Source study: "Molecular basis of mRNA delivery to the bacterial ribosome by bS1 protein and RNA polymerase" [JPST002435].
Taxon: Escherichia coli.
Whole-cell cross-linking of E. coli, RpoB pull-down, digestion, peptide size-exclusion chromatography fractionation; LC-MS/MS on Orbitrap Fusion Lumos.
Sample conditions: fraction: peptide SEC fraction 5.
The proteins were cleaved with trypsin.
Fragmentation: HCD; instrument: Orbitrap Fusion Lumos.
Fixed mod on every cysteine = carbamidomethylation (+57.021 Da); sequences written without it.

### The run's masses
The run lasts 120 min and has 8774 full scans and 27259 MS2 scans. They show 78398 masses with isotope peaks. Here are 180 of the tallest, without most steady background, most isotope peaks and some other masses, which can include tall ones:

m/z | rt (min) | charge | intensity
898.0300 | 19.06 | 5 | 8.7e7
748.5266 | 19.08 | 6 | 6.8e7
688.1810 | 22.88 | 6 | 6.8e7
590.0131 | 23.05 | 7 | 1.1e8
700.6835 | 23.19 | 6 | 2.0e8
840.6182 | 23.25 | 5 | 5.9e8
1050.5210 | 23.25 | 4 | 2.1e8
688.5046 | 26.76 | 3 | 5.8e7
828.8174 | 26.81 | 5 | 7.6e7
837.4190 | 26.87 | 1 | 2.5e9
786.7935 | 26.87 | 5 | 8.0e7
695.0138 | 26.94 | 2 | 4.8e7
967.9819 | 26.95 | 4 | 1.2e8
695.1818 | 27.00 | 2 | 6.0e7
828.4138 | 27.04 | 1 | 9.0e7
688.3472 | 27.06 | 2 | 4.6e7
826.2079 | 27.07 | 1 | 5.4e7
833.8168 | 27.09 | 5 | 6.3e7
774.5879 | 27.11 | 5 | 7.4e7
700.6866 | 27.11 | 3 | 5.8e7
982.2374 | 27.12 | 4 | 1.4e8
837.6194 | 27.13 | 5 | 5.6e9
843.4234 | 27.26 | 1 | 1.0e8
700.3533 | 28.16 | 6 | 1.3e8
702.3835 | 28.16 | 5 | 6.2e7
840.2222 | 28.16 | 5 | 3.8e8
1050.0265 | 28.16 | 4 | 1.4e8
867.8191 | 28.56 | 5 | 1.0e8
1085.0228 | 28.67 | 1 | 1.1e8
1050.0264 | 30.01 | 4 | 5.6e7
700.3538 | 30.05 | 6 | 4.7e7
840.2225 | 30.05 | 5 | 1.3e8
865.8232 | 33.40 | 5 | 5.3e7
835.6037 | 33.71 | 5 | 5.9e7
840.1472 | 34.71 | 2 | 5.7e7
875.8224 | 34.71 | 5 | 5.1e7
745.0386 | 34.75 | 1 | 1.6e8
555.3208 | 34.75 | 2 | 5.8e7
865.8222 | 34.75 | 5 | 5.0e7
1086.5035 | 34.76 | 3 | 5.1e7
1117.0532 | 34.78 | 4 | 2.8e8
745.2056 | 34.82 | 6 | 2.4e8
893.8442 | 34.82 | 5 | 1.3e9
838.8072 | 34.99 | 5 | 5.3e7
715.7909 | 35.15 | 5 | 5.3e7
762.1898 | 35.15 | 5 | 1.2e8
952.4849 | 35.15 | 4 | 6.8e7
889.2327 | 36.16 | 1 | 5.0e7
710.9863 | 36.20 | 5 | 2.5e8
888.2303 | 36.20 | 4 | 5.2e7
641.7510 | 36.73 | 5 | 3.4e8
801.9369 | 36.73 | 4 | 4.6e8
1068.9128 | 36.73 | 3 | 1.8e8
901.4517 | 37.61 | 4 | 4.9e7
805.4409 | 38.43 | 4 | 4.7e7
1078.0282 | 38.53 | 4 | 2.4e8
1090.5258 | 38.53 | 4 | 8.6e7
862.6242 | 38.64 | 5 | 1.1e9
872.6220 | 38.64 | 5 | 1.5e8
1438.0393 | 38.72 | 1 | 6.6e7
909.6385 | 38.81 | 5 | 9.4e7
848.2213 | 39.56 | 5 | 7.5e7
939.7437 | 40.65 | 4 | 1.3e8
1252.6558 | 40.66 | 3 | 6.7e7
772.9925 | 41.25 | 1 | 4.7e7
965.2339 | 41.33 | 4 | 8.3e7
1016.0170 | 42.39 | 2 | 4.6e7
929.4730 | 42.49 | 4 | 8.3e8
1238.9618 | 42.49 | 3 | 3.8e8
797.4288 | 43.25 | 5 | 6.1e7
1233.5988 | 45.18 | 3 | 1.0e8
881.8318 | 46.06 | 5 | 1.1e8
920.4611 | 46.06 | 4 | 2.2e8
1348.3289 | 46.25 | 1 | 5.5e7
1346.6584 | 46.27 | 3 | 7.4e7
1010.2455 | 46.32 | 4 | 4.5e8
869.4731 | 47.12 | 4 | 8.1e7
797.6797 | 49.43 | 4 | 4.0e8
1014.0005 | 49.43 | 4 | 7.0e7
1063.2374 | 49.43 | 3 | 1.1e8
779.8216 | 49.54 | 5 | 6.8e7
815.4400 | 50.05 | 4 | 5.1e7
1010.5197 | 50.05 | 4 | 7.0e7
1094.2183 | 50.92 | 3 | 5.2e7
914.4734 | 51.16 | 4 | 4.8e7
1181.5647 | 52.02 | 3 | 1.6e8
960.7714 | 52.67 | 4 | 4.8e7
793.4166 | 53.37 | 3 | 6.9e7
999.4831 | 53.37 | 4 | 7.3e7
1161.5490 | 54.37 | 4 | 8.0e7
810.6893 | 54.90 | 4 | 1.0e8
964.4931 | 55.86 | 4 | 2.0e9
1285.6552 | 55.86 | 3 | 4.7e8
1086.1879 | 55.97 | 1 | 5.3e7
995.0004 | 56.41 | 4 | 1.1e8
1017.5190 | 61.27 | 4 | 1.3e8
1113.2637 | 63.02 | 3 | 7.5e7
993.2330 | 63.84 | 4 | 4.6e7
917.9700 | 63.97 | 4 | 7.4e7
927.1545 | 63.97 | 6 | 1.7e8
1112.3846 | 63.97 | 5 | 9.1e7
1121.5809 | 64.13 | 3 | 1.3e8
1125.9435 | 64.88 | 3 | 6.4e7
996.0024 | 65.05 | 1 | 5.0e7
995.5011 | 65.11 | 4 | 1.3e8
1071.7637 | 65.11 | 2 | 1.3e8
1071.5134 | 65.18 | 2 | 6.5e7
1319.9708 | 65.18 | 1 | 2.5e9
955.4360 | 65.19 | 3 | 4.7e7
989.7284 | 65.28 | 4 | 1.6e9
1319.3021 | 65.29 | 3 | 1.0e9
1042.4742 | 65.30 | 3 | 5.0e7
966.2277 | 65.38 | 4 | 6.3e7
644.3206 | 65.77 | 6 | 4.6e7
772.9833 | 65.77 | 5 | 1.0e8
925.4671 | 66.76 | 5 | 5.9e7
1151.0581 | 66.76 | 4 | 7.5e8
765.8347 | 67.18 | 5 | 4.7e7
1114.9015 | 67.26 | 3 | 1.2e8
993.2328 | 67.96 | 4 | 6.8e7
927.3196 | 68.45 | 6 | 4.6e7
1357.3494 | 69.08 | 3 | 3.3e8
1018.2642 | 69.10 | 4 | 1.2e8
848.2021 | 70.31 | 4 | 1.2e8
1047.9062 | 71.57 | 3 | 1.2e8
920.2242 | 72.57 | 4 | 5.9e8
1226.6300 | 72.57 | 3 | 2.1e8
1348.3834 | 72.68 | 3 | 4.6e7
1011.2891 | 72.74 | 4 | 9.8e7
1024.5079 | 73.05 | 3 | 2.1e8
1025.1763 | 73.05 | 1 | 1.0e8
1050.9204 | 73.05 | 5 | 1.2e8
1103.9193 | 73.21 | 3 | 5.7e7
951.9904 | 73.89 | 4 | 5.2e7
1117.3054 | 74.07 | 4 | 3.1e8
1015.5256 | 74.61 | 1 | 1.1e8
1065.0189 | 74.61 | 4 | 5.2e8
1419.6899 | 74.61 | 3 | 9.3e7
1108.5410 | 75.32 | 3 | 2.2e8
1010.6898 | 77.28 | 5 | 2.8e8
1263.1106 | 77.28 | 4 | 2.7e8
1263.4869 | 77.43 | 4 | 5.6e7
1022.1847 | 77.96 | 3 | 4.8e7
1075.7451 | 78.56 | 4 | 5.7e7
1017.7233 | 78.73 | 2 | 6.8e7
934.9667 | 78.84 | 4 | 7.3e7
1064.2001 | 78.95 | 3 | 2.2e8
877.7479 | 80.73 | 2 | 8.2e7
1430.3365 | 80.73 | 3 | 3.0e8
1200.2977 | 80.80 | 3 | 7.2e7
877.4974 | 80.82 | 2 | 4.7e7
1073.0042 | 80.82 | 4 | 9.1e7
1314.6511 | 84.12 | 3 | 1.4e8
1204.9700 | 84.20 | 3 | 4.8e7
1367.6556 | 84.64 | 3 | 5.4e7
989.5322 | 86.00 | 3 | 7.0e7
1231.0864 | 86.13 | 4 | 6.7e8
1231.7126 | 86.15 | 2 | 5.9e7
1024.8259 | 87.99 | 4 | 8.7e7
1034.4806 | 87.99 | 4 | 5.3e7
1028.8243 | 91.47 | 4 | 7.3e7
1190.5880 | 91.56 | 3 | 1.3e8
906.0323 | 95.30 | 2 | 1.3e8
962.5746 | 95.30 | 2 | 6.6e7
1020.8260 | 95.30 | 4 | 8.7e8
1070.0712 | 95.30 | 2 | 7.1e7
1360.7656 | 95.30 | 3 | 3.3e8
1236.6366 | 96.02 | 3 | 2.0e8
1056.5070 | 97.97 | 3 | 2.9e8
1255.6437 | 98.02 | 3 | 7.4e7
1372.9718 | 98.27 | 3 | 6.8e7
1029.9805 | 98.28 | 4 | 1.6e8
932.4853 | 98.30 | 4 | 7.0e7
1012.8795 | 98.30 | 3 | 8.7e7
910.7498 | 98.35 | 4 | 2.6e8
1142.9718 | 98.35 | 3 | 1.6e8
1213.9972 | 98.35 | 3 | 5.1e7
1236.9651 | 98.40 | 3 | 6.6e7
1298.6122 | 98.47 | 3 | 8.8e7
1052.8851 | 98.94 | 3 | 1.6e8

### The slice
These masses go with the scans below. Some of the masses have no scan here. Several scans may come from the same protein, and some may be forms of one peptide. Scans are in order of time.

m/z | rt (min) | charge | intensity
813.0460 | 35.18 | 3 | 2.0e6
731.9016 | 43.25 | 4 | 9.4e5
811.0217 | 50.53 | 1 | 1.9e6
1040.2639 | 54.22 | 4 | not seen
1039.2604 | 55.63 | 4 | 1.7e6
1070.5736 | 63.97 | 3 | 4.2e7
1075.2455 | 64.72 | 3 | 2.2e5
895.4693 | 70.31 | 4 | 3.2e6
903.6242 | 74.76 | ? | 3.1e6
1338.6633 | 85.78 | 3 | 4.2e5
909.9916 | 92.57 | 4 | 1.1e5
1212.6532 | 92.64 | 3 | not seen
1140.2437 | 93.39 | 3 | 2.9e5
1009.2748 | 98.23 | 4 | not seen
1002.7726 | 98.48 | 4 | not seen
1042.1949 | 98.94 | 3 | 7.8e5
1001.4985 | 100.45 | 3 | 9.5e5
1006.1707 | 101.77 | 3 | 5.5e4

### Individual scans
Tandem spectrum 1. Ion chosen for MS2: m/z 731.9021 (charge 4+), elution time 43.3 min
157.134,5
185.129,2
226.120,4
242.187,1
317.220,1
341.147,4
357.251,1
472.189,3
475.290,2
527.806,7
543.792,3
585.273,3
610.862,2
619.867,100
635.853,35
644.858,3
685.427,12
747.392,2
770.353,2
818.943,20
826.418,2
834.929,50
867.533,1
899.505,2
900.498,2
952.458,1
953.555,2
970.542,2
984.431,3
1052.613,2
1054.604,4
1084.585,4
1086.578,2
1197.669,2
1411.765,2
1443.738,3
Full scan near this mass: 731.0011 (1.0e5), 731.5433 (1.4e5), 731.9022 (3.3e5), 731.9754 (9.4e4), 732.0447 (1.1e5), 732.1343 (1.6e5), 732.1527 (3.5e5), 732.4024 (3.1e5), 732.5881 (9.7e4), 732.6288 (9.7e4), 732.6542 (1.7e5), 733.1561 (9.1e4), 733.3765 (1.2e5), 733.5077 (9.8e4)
Top candidate: no confident match

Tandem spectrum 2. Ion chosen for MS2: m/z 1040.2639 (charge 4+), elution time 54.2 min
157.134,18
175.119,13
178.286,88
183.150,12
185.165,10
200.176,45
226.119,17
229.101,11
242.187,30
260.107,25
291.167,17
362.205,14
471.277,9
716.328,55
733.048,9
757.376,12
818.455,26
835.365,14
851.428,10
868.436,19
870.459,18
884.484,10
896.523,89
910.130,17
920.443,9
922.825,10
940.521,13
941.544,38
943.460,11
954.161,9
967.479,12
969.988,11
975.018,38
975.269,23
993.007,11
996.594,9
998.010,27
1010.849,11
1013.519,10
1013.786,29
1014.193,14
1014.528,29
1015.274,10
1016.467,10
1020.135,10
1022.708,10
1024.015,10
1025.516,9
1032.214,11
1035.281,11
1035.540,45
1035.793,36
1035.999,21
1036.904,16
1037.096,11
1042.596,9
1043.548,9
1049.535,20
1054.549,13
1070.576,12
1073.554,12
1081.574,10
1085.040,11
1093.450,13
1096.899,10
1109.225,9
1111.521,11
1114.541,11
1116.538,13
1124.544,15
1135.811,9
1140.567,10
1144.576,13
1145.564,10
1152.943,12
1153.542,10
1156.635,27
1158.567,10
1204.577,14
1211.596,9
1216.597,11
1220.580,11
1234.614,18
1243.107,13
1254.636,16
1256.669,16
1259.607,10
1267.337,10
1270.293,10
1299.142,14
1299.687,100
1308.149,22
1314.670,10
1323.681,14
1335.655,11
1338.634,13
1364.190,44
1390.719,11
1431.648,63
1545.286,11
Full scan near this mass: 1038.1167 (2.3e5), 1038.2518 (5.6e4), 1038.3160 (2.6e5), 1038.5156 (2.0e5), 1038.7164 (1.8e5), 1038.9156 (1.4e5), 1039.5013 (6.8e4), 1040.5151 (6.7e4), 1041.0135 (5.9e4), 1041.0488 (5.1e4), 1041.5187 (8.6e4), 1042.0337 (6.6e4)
Top candidate: no peptide assigned

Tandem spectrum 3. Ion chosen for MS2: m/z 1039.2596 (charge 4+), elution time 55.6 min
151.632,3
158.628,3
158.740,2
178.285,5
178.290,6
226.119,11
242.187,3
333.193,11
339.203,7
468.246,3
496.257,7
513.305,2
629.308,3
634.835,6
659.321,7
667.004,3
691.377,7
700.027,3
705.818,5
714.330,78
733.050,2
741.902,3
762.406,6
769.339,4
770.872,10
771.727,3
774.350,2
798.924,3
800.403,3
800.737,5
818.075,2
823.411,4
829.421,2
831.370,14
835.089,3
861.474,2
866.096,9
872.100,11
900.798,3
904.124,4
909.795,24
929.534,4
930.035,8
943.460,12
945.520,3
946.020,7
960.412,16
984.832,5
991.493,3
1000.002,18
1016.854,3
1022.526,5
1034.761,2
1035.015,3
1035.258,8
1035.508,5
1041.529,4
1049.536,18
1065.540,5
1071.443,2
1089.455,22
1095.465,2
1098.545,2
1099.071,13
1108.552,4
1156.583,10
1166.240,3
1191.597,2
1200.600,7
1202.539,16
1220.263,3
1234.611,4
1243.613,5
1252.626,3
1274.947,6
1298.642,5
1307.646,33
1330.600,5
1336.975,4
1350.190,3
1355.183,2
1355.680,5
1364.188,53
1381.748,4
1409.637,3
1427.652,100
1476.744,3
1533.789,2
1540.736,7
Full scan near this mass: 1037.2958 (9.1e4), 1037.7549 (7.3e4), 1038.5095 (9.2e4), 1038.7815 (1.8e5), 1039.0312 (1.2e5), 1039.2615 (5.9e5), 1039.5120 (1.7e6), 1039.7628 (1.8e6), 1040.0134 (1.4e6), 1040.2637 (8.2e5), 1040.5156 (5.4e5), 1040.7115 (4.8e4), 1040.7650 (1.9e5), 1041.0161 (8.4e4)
Top candidate: LKGVDDRDAANLLTNCEIVVDSSQLPQLEEGDYYWK
Chance of being right: 99%
From: Ribosome maturation factor RimM (rimM, P0A7X8)
Ion assignments:
internal-PQ	226.12
b2	242.19
y2	333.19
internal-QLP	339.20
internal-PQLE	468.25
y3	496.26
b5	513.31
b17+++	629.31
b12++	634.84
y4	659.32
b18+++	667.00
b13++	691.38
b19+++	700.03
y11-NH3++	705.82
y11++	714.33
b20+++	733.05
b14++	741.90
y12++	770.87
y5	774.35
b15++	798.92
b22+++	800.40
b22+++ M+1	800.74
b23+++	829.42
y6	831.37
b24+++	872.10
b25+++	909.80
b17++	943.46
y7	960.41
b27+++	984.83
b18-NH3++	991.49
b18++	1000.00
b28+++	1022.53
prec-H2O++++	1034.76
prec-H2O++++ M+1	1035.02
prec-H2O++++ M+2	1035.26
prec-H2O++++ M+3	1035.51
b10	1041.53
b19++	1049.54
b29+++	1065.54
y8-H2O	1071.44
y8	1089.46
b20++	1099.07
b30+++	1108.55
b21++	1156.58
b22-NH3++	1191.60
y9	1202.54
b33+++	1220.26
b23-H2O++	1234.61
b23++	1243.61
b24-H2O++	1298.64
b24++	1307.65
y10	1330.60
b25-H2O++	1355.18
b25-NH3++	1355.68
b25++	1364.19
b13	1381.75
y11-H2O	1409.64
y11	1427.65
b27++	1476.74
y12	1540.74

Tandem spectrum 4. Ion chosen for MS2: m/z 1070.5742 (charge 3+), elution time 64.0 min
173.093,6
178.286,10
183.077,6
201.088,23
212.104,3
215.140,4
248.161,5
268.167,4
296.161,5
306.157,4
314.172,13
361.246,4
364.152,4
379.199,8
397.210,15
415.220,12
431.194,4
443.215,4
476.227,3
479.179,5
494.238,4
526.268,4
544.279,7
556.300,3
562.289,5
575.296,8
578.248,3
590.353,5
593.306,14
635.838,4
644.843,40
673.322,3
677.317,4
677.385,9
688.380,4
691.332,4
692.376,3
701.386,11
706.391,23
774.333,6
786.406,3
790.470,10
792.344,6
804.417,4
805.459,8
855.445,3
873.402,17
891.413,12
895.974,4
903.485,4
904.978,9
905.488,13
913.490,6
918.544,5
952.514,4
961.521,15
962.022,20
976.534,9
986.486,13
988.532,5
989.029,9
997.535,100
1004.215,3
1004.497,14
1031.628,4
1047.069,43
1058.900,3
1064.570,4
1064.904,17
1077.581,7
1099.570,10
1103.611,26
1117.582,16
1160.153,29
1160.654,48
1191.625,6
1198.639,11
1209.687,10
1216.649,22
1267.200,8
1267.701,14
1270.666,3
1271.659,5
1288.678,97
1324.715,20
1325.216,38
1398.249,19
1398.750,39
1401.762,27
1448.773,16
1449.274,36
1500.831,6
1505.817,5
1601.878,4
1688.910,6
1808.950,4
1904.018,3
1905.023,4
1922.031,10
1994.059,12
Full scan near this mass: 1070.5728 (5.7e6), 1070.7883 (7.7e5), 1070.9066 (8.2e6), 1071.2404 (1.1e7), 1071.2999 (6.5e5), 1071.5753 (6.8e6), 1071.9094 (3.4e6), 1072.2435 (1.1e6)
Top candidate: EALTFDDVLLVPAHSTVLPNTADLSTQLTK
Chance of being right: 99%
From: Inosine-5'-monophosphate dehydrogenase (guaB, P0ADG8)
Ion assignments:
a2	173.09
b2-H2O	183.08
b2	201.09
internal-PN	212.10
internal-LT	215.14
y2	248.16
internal-VPA	268.17
b3-H2O	296.16
internal-PAH	306.16
b3	314.17
y3	361.25
internal-TFD	364.15
b4-H2O	397.21
b4	415.22
internal-DDVL	443.22
internal-TFDD	479.18
internal-PAHST	494.24
b5-H2O	544.28
b5	562.29
y5	590.35
internal-PAHSTV	593.31
y12-H2O++	635.84
y12++	644.84
b6	677.32
y6	677.39
y13-H2O++	692.38
y13++	701.39
b7-H2O	774.33
y7	790.47
b7	792.34
b16++	855.45
b8-H2O	873.40
b8	891.41
b17-H2O++	895.97
b17++	904.98
y8	905.49
y17++	913.49
b18-H2O++	952.51
b18++	961.52
b18++ M+1	962.02
y9	976.53
b9-H2O	986.49
y19-H2O++	988.53
y19-NH3++	989.03
y19++	997.54
b9	1004.50
y20++	1047.07
prec-H2O+++	1064.57
prec-NH3+++	1064.90
y10	1077.58
b10-H2O	1099.57
y21++	1103.61
b10	1117.58
y22++	1160.15
y22++ M+1	1160.65
y11	1191.63
b11-H2O	1198.64
y23++	1209.69
b11	1216.65
y24++	1267.20
y24++ M+1	1267.70
y12-H2O	1270.67
y12-NH3	1271.66
y12	1288.68
y25++	1324.72
y25++ M+1	1325.22
y26++	1398.25
y26++ M+1	1398.75
y13	1401.76
y27++	1448.77
y27++ M+1	1449.27
y14	1500.83
y15	1601.88
y16	1688.91
b17	1808.95
b18-H2O	1904.02
b18-H2O M+1	1905.02
b18	1922.03
y19	1994.06

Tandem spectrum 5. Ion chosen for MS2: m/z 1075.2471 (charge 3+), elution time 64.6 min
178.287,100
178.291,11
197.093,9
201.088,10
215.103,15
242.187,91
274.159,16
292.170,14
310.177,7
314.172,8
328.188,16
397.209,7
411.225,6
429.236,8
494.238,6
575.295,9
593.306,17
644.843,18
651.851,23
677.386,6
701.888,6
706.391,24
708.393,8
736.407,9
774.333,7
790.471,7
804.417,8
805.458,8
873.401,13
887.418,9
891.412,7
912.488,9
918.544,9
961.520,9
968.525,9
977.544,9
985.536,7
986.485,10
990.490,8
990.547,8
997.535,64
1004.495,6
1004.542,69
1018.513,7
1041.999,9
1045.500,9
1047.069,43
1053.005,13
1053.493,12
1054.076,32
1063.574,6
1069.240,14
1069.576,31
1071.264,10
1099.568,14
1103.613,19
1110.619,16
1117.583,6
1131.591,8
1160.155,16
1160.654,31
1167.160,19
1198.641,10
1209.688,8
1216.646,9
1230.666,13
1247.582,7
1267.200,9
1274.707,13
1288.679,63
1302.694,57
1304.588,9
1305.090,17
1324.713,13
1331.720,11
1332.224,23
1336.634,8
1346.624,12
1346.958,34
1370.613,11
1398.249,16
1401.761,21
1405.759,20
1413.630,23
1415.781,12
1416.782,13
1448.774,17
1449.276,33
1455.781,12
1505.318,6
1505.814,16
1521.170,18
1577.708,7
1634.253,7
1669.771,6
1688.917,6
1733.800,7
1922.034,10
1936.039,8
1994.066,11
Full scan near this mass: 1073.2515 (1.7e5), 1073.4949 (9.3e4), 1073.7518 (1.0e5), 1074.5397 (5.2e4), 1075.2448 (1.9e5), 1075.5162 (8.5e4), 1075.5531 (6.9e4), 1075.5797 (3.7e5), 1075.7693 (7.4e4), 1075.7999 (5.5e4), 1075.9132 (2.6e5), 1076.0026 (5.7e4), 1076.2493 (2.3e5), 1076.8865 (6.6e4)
Relative to scan 4, this peptide measures about 14.02 Da heavier. Recurring here: scan 4's y20++, y21++, y22++, y23++, y24++, y25++, y26++ and y27++. Shifted by that mass: scan 4's b2 to 215.10, b3 to 328.19, b4 to 429.24, b9 to 1018.51, b10 to 1131.59.
Top candidate: E(+14.02)ALTFDDVLLVPAHSTVLPNTADLSTQLTK
Chance of being right: 80%
Alternative assignments: EALTFDDVLLVPAHSTVLPNTAD(+14.02)LSTQLTK, 5%; another sequence or form, 15%
From: Inosine-5'-monophosphate dehydrogenase (guaB, P0ADG8)
Ion assignments under the best match:
b2-H2O	197.09
b2	215.10
b3-H2O	310.18
b3	328.19
b4-H2O	411.23
b4	429.24
internal-PAHST	494.24
internal-PAHSTV	593.31
y12++	644.84
y6	677.39
y7	790.47
b8-H2O	887.42
b18++	968.53
y19++	997.54
b9	1018.51
y20++	1047.07
prec-H2O+++	1069.24
prec-NH3+++	1069.58
y21++	1103.61
b10	1131.59
y22++	1160.16
y22++ M+1	1160.65
y23++	1209.69
b11	1230.67
y24++	1267.20
y12	1288.68
y25++	1324.71
y26++	1398.25
y13	1401.76
y27++	1448.77
y27++ M+1	1449.28
y28++	1505.32
y28++ M+1	1505.81
y16	1688.92
b18	1936.04
y19	1994.07

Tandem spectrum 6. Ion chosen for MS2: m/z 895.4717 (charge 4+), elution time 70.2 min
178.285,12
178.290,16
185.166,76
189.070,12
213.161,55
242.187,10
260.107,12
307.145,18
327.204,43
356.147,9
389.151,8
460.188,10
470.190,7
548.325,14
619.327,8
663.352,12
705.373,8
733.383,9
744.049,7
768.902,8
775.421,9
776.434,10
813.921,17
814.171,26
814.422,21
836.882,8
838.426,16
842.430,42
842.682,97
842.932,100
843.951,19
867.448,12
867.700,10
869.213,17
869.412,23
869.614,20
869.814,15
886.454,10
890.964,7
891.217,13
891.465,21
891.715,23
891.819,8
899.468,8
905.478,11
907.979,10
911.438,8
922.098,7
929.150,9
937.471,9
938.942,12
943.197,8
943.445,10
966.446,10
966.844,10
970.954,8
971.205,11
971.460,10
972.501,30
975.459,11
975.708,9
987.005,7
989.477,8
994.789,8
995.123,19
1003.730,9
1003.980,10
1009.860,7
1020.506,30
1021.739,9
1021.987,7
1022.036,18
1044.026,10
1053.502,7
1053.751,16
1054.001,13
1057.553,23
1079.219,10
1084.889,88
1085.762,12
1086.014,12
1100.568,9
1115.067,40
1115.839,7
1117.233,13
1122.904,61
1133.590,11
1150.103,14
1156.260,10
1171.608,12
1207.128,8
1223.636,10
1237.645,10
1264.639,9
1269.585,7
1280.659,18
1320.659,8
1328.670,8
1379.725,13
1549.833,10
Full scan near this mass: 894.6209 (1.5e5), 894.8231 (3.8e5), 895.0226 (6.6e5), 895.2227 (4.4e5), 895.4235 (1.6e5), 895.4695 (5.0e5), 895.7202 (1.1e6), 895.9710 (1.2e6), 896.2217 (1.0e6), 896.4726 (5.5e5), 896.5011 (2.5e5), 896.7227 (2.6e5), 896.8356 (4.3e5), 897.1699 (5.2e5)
Top candidate: LVNPEELKQDAIDAVEQHGIVFIDEIDKICK
Chance of being right: 99%
From: ATP-dependent protease ATPase subunit HslU (hslU, P0A6H6)
Ion assignments:
a2	185.17
b2	213.16
internal-LK	242.19
y2	307.15
b3	327.20
internal-PEE	356.15
internal-NPEE	470.19
y4	548.33
b11++	619.33
y5	663.35
y18+++	705.37
b13++	733.38
b14++	768.90
y13++	775.42
y6	776.43
y28++++	813.92
y28++++ M+1	814.17
y28++++ M+2	814.42
y29++++	842.43
y29++++ M+1	842.68
y29++++ M+2	842.93
y14++	843.95
prec-H2O++++	890.96
prec-NH3++++	891.22
prec-NH3++++ M+1	891.47
prec-NH3++++ M+2	891.72
y15-NH3++	899.47
y7	905.48
y15++	907.98
y16++	972.50
y8	1020.51
y17++	1022.04
b19++	1044.03
y18++	1057.55
y28+++	1084.89
b20++	1100.57
y19++	1115.07
y29+++	1122.90
y9	1133.59
b21++	1150.10
y20++	1171.61
y21++	1207.13
b22++	1223.64
b11	1237.65
y22++	1264.64
y10	1280.66
y23++	1328.67
y11	1379.73
y13	1549.83

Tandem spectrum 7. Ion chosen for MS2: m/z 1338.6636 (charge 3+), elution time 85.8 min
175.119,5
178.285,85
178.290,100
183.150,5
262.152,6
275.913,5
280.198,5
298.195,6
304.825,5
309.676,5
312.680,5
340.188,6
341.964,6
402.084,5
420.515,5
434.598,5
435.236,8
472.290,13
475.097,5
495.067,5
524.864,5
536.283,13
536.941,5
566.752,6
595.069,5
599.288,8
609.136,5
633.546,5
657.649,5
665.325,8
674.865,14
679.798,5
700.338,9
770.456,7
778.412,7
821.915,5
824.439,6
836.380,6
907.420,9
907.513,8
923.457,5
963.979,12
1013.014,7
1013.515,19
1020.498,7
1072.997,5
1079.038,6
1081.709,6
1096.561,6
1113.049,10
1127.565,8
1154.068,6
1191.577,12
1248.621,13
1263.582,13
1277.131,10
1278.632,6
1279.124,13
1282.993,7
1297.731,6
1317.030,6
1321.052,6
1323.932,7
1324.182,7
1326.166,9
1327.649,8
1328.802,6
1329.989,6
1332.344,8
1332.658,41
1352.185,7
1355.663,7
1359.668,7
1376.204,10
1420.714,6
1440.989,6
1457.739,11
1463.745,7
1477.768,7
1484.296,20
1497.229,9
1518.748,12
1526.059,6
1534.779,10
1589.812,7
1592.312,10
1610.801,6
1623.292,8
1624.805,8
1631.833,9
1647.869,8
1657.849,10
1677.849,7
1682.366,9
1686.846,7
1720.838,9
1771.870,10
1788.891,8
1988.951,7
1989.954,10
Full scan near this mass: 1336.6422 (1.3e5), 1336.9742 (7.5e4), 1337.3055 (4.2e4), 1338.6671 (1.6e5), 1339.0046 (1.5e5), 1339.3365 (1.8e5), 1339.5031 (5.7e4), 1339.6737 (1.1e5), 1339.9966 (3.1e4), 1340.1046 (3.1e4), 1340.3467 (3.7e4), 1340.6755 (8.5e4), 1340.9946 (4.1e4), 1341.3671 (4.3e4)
Top candidate: VEMLSTGDEVLHGQIVDTNAAWLADFFFHQGLPLSR
Chance of being right: 90%
From: NMN amidohydrolase-like protein YfaY (yfaY, P77808)
Ion assignments:
y1	175.12
y2	262.15
y4	472.29
y11++	674.87
b7-H2O	700.34
y7	770.46
y14++	824.44
y8	907.51
prec-H2O+++	1332.66
y24++	1352.19
y25++	1420.71
y12	1463.75
y13	1534.78
y14	1647.87
b32++	1771.87
Probably co-isolated: ELEAAMRDDTILVSIMHVNNEIGVVQDIAAIGEMCR [z=3] - y7 836.38, y8 907.42, y9 1020.50, y11 1263.58, b13 1457.74, y14 1518.75, y15 1631.83, b15 1657.85, b16 1788.89, y18 1988.95

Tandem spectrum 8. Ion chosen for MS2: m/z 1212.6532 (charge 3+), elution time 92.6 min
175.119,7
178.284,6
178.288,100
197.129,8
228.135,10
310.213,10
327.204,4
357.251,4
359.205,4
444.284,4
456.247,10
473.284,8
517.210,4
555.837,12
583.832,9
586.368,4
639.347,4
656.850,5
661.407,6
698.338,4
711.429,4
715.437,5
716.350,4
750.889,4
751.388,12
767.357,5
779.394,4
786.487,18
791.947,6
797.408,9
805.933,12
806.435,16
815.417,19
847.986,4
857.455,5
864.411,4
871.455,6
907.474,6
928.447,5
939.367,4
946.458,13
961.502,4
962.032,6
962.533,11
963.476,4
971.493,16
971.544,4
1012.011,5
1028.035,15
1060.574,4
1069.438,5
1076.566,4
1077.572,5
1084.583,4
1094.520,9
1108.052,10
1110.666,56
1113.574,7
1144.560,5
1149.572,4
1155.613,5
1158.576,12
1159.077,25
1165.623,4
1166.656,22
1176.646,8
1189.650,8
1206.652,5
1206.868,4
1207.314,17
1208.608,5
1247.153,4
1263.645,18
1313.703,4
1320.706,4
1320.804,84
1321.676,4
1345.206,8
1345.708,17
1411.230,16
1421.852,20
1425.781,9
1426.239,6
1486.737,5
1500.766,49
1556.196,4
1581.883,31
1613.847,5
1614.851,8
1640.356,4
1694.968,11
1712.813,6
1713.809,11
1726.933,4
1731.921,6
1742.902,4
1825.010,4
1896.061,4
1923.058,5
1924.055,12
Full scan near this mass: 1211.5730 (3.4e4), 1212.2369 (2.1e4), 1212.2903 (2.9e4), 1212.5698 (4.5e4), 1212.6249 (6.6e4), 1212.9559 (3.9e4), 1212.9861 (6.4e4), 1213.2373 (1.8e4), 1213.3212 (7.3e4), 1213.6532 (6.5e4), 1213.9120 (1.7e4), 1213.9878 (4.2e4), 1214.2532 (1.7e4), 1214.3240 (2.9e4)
Top candidate: LNVEPGKLNEAFINAMAEICTPLPGAVSLLNAIR
Chance of being right: 99%
From: Pyrimidine 5'-nucleotidase YjjG (yjjG, P0A8Y2)
Ion assignments:
y1	175.12
b2	228.14
b3	327.20
b4	456.25
y4	473.28
y11++	555.84
y5	586.37
internal-PGKLNE	639.35
b12++	656.85
y14++	711.43
y7	786.49
b15++	805.93
b15++ M+1	806.44
y16++	847.99
b16++	871.46
b18++	971.49
b19++	1028.04
b20++	1108.05
y11	1110.67
b21-H2O++	1149.57
b21++	1158.58
b21++ M+1	1159.08
b11	1165.62
prec-H2O+++	1206.65
b23++	1263.65
y13	1320.80
y14	1421.85
b13	1425.78
y15	1581.88
y16	1694.97

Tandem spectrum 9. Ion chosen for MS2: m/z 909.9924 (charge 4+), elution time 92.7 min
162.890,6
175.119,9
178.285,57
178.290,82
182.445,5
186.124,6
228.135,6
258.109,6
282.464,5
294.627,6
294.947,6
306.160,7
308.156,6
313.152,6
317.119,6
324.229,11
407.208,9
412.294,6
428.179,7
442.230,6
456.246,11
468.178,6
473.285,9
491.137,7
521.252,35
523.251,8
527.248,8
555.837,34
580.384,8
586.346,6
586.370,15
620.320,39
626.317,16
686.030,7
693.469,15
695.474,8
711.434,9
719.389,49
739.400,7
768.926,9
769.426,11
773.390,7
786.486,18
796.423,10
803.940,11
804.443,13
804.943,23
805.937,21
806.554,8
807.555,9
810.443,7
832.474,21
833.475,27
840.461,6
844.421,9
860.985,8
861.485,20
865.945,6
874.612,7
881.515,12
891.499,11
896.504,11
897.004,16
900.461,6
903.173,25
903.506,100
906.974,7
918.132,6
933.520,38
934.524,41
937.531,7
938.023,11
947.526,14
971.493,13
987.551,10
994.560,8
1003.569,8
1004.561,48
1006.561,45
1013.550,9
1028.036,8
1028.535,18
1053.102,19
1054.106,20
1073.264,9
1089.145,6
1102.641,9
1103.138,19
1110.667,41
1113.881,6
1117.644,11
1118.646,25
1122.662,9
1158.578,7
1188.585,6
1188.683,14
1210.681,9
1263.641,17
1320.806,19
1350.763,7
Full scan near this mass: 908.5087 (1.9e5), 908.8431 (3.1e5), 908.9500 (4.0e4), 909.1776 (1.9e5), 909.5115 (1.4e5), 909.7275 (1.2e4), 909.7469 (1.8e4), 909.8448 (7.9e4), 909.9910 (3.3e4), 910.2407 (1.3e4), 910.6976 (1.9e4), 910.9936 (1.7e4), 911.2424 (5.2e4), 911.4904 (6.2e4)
Top candidate: LNVEPGKLNEAFINAMAEICTPLPGAVSLLNAIR picked at isotope +1
Chance of being right: 90%
From: Pyrimidine 5'-nucleotidase YjjG (yjjG, P0A8Y2)
Ion assignments:
y1	175.12
b2	228.14
b4	456.25
y4	473.29
y11++	555.84
y5	586.37
y14++	711.43
y7	786.49
b15++	805.94
y17-H2O++	903.51
b17++	906.97
b9-H2O	947.53
b18++	971.49
y19++	1013.55
b19++	1028.04
b19++ M+1	1028.54
y11	1110.67
b21++	1158.58
b23++	1263.64
y13	1320.81

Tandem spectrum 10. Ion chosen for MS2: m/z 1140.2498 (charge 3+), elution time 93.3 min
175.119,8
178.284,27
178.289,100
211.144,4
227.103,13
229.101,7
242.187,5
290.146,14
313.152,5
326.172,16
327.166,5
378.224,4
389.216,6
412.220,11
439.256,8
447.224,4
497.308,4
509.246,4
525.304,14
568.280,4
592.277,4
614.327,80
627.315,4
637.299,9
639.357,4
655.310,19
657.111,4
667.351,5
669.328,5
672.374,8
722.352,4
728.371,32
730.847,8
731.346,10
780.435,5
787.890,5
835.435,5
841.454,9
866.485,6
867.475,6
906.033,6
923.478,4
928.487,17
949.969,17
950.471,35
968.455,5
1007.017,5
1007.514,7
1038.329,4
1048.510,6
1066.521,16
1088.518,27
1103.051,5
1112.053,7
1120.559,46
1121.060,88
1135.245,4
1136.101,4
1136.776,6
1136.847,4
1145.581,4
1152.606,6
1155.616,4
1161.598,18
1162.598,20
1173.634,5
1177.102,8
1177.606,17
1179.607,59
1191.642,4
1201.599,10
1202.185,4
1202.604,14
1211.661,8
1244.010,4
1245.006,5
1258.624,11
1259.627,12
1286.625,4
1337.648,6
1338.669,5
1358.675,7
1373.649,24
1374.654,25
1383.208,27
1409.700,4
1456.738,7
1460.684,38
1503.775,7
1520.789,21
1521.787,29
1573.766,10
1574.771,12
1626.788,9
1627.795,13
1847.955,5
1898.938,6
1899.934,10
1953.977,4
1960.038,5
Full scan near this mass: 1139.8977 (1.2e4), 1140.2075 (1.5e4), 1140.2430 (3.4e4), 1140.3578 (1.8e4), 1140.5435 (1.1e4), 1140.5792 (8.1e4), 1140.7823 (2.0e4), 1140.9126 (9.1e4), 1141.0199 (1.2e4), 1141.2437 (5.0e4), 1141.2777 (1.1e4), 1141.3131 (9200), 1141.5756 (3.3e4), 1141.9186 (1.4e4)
Top candidate: GTSVYFPSQVIPMLPEVLSN(+0.98)GLCSLNPQVDR
Chance of being right: 90%
From: Ribonuclease R (rnr, P21499)
Ion assignments:
y1	175.12
internal-IP	211.14
internal-PE	227.10
internal-PM	229.10
y2	290.15
internal-PSQ	313.15
internal-PEV	326.17
b4-H2O	327.17
y3	389.22
internal-PSQV	412.22
internal-LPEV	439.26
internal-PSQVI	525.30
internal-PMLPE	568.28
y5	614.33
a6	627.32
b6-H2O	637.30
b6	655.31
internal-PMLPEV	667.35
y6	728.37
y13++	730.85
y13++ M+1	731.35
y7	841.45
y8	928.49
y17++	949.97
y17++ M+1	950.47
b10-H2O	1048.51
b10	1066.52
y9	1088.52
y20-NH3++	1112.05
y20++	1120.56
y20++ M+1	1121.06
b11-H2O	1161.60
b11-H2O M+1	1162.60
y21++	1177.10
y21++ M+1	1177.61
b11	1179.61
y10	1201.60
y10 M+1	1202.60
y11	1258.62
b12-NH3	1259.63
y12	1373.65
y12 M+1	1374.65
y13	1460.68
b14	1520.79
b14 M+1	1521.79
y14	1573.77
y14 M+1	1574.77
y17	1898.94
y17 M+1	1899.93

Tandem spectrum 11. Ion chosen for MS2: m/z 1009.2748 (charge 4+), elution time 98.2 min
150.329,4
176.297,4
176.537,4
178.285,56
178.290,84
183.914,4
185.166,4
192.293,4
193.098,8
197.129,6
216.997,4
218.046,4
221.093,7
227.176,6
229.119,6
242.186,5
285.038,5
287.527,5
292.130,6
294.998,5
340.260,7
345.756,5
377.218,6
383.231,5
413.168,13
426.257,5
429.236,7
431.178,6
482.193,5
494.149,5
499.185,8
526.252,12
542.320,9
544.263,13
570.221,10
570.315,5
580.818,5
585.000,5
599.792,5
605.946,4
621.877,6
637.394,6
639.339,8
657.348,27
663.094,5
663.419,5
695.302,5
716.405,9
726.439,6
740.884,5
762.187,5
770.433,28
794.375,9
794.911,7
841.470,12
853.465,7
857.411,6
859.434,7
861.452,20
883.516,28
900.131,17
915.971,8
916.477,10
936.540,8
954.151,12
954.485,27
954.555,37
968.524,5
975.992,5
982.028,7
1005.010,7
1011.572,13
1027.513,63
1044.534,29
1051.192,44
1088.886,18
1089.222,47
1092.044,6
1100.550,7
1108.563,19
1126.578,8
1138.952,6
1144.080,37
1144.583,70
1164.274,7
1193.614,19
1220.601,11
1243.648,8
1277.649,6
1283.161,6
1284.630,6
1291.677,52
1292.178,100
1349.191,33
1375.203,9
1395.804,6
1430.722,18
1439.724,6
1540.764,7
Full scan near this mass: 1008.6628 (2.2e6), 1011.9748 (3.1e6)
Top candidate: DIDSILLLAGYYDPVVAQAWLENWQGLHHAIATGQR
Chance of being right: 99%
From: Inorganic triphosphatase (ygiF, P30871)
Ion assignments:
internal-GY-CO	193.10
internal-PV	197.13
internal-GY	221.09
internal-IL	227.18
b2	229.12
internal-AGY	292.13
internal-ILL	340.26
b4-H2O	413.17
internal-IDSI	429.24
b4	431.18
internal-GYYD	499.19
b5-H2O	526.25
b5	544.26
y11++	580.82
b6-H2O	639.34
b6	657.35
y7	716.41
b7	770.43
y14++	794.91
y8	853.47
y15++	859.43
y23+++	861.45
b8	883.52
y16++	915.97
y16++ M+1	916.48
b9-H2O	936.54
y25+++	954.15
y25+++ M+1	954.49
b9	954.56
prec-NH3++++	1005.01
b10	1011.57
y27+++	1027.51
y18++	1044.53
y28+++	1051.19
y29+++	1088.89
y29+++ M+1	1089.22
y19++	1108.56
y30+++	1126.58
y20++	1144.08
y20++ M+1	1144.58
y31+++	1164.27
y21++	1193.61
y23-NH3++	1283.16
y23++	1291.68
y23++ M+1	1292.18
y24++	1349.19
y25++	1430.72
y27++	1540.76

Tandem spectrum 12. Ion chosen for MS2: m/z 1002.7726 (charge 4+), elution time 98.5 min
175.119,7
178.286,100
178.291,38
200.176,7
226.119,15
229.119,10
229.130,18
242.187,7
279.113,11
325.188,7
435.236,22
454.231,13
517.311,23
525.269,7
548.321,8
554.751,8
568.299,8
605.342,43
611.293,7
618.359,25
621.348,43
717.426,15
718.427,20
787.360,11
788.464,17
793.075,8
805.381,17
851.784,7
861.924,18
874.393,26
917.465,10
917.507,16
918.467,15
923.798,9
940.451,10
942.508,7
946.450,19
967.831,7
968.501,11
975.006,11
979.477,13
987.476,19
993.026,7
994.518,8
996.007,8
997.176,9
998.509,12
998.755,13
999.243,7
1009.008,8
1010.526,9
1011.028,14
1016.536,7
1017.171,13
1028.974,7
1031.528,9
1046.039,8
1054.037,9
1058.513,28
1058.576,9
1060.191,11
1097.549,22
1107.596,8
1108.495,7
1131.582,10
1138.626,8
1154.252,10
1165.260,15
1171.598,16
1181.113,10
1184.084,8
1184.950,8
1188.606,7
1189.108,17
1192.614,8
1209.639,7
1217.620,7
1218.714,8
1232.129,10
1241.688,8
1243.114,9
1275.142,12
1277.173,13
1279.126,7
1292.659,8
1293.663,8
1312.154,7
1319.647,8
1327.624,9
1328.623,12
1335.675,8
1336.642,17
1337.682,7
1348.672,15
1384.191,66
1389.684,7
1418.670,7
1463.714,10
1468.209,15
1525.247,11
Top candidate: LAPIDPQHLIFMIWASTQHYADFAPQVEAVTGATLR
Chance of being right: 90%
From: HTH-type transcriptional regulator RutR (rutR, Q8X4Z7)
Ion assignments:
y1	175.12
internal-PQV	325.19
internal-IDPQ	454.23
y5	517.31
internal-PQVEA	525.27
y6	618.36
y12++	621.35
y7	717.43
y8	788.46
y9	917.51
prec-NH3++++	998.51
prec-NH3++++ M+1	998.76
b21++	1217.62
y12	1241.69
b22++	1275.14
b23++	1348.67
b24++	1384.19

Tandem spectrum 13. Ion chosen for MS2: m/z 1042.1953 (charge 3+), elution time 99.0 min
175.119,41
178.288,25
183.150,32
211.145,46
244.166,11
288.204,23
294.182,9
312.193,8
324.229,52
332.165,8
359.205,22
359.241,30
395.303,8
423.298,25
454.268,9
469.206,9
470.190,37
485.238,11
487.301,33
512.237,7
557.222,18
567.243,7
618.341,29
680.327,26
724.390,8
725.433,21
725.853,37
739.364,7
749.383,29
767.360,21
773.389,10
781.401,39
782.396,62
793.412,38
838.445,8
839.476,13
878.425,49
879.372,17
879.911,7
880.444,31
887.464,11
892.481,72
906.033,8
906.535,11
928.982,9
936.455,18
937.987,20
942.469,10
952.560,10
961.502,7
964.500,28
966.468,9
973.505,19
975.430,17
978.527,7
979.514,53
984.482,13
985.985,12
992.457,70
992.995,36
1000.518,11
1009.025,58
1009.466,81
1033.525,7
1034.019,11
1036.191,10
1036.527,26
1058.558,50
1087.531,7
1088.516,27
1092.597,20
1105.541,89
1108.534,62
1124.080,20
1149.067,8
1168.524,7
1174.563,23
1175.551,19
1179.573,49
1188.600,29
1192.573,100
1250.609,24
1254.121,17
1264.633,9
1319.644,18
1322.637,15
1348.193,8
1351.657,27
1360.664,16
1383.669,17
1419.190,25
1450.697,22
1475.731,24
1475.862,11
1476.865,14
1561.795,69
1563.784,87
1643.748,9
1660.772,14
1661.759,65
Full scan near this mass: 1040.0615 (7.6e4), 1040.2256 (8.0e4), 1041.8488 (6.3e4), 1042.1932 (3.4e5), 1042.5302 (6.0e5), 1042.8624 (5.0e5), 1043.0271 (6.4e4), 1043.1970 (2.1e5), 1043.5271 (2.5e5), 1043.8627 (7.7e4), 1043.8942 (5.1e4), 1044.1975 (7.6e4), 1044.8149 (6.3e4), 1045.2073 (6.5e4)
Top candidate: DLANALDTSHGVGAQLPLTAAVMEMMQALR
Chance of being right: 99%
From: 2-hydroxy-3-oxopropionate reductase (garR, P0ABQ2)
Ion assignments:
y1	175.12
internal-LP-CO	183.15
internal-LP	211.15
y2	288.20
internal-PLT-H2O	294.18
internal-PLT	312.19
internal-LPL	324.23
y3	359.24
internal-PLTAA	454.27
b5	485.24
y4	487.30
y5	618.34
b15++	725.85
y6	749.38
b16-H2O++	773.39
y14++	781.40
b16++	782.40
y7	878.43
b18++	887.46
b19-H2O++	928.98
b19++	937.99
b20-H2O++	964.50
b20++	973.51
b21-NH3++	1000.52
b21++	1009.03
y8	1009.47
prec-H2O+++	1036.19
prec-NH3+++	1036.53
b22++	1058.56
y9	1108.53
b23++	1124.08
y10	1179.57
b24++	1188.60
y11	1250.61
b25++	1254.12
b26++	1319.64
b14	1322.64
y12	1351.66
b27++	1383.67
b28++	1419.19
b15	1450.70
b29++	1475.73
y14	1561.80
b16	1563.78

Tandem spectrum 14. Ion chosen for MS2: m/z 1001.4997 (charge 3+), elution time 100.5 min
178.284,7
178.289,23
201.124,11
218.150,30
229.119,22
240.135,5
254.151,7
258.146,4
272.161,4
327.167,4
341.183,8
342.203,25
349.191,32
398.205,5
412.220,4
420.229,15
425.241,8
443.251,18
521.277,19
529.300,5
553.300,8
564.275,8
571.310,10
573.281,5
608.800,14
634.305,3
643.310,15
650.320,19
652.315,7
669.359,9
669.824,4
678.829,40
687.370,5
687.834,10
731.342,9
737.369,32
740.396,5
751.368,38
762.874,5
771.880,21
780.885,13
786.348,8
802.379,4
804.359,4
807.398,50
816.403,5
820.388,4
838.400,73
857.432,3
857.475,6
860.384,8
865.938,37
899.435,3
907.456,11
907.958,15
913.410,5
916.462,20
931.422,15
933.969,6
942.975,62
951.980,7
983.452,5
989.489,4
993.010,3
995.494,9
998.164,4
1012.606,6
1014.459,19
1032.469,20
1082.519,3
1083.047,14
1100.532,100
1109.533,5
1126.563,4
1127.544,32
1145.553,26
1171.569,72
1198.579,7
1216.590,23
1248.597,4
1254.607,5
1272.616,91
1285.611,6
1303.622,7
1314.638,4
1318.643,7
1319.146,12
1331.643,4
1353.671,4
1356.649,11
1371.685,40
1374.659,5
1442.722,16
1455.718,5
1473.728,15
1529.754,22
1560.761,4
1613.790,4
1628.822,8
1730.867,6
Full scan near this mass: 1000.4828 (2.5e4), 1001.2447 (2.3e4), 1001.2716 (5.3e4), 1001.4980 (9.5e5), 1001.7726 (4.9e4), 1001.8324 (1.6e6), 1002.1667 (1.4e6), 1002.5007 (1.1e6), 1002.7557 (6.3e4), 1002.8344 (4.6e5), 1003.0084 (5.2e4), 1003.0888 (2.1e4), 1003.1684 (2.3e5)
Top candidate: DLLTQCEATIASAVSAVTAVYSTETAMAK
Chance of being right: 99%
From: Inorganic triphosphatase (ygiF, P30871)
Ion assignments:
a2	201.12
y2	218.15
b2	229.12
internal-SAV-H2O	240.14
internal-IAS-H2O	254.15
internal-SAV	258.15
internal-IAS	272.16
b3	342.20
y3	349.19
y4	420.23
b4-H2O	425.24
b4	443.25
y5	521.28
b5-H2O	553.30
b5	571.31
y6	650.32
b6	731.34
y7	751.37
y8-H2O	820.39
y8	838.40
b7	860.38
b8-H2O	913.41
b8	931.42
y9-H2O	983.45
prec-H2O+++	995.49
b9-H2O	1014.46
b9	1032.47
y10-H2O	1082.52
y10	1100.53
b10-H2O	1127.54
b10	1145.55
y11	1171.57
b11-H2O	1198.58
b11	1216.59
y12-H2O	1254.61
y12	1272.62
b12-H2O	1285.61
b12	1303.62
y13-H2O	1353.67
b13-H2O	1356.65
y13	1371.69
b13	1374.66
y14	1442.72
b14-H2O	1455.72
b14	1473.73
y15	1529.75
b15	1560.76
b16-H2O	1613.79
y16	1628.82
b17	1730.87

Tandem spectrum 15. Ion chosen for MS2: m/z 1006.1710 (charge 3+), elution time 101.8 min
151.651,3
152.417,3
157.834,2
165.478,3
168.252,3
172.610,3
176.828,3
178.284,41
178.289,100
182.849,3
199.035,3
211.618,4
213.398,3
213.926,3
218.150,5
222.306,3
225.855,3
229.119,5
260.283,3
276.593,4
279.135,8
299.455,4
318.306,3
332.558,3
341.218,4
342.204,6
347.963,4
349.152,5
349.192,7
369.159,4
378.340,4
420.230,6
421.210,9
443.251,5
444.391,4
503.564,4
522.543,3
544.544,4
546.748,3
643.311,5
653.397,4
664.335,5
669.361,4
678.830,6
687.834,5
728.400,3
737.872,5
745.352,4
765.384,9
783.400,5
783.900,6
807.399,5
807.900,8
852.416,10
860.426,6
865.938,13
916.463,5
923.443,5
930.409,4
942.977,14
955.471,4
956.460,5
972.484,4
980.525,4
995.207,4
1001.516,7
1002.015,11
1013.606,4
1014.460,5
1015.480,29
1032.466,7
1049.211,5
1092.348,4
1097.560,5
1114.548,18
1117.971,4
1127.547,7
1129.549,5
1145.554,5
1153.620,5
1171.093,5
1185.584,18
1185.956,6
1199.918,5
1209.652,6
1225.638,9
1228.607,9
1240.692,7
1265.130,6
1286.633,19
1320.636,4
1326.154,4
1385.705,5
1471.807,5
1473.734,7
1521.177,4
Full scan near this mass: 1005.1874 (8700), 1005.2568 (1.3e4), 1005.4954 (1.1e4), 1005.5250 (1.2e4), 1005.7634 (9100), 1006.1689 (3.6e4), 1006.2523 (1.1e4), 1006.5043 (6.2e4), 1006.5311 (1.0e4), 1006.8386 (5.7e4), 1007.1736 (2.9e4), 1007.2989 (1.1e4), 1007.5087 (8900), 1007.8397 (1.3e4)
Against scan 14, the neutral mass is about 14.01 Da heavier. Shared peaks include that scan's b3, b4, b9, b10, b14, y2, y3 and y4. Shifted by that mass: scan 14's y6 to 664.34, y7 to 765.38, y8 to 852.42, y10 to 1114.55, y11 to 1185.58.
Top candidate: DLLTQCEATIASAVSAVTAVYSTE(+14.02)TAMAK
Chance of being right: 85%
Alternative assignments: another sequence or form, 15%
From: Inorganic triphosphatase (ygiF, P30871)
Ion assignments:
y2	218.15
b2	229.12
b3	342.20
y3	349.19
y4	420.23
internal-AVYS	421.21
b4	443.25
y6	664.34
y7	765.38
y8	852.42
b9-H2O	1014.46
y9	1015.48
b9	1032.47
y10	1114.55
b10-H2O	1127.55
b10	1145.55
y11	1185.58
y12	1286.63
y13	1385.71
b14	1473.73

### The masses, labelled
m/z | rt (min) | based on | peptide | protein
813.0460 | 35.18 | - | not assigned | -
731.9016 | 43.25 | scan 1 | not assigned | -
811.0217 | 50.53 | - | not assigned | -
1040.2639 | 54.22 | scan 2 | not assigned | -
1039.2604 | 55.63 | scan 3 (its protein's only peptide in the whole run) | LKGVDDRDAANLLTNCEIVVDSSQLPQLEEGDYYWK | rimM (rests on one peptide)
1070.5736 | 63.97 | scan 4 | EALTFDDVLLVPAHSTVLPNTADLSTQLTK | guaB
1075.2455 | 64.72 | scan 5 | E(+14.02)ALTFDDVLLVPAHSTVLPNTADLSTQLTK (site uncertain) | guaB
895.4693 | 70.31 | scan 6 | LVNPEELKQDAIDAVEQHGIVFIDEIDKICK | hslU
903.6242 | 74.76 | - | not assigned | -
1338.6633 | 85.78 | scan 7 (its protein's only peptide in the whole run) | VEMLSTGDEVLHGQIVDTNAAWLADFFFHQGLPLSR | yfaY (rests on one peptide)
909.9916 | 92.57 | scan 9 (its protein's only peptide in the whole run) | LNVEPGKLNEAFINAMAEICTPLPGAVSLLNAIR picked at isotope +1 | yjjG (rests on one peptide)
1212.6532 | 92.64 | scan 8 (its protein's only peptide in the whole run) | LNVEPGKLNEAFINAMAEICTPLPGAVSLLNAIR | yjjG (rests on one peptide)
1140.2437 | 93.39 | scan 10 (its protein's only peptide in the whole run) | GTSVYFPSQVIPMLPEVLSN(+0.98)GLCSLNPQVDR | rnr (rests on one peptide)
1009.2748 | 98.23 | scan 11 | DIDSILLLAGYYDPVVAQAWLENWQGLHHAIATGQR | ygiF
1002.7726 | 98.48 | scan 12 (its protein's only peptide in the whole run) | LAPIDPQHLIFMIWASTQHYADFAPQVEAVTGATLR | rutR (rests on one peptide)
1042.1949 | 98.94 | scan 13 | DLANALDTSHGVGAQLPLTAAVMEMMQALR | garR
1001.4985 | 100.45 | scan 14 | DLLTQCEATIASAVSAVTAVYSTETAMAK | ygiF
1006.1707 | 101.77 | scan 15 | DLLTQCEATIASAVSAVTAVYSTE(+14.02)TAMAK | ygiF

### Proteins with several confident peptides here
- Scans 11, 14 and 15: 2 peptides of Inorganic triphosphatase (ygiF, P30871). These scans cover residues 282-310 and 375-410 of its 433 residues.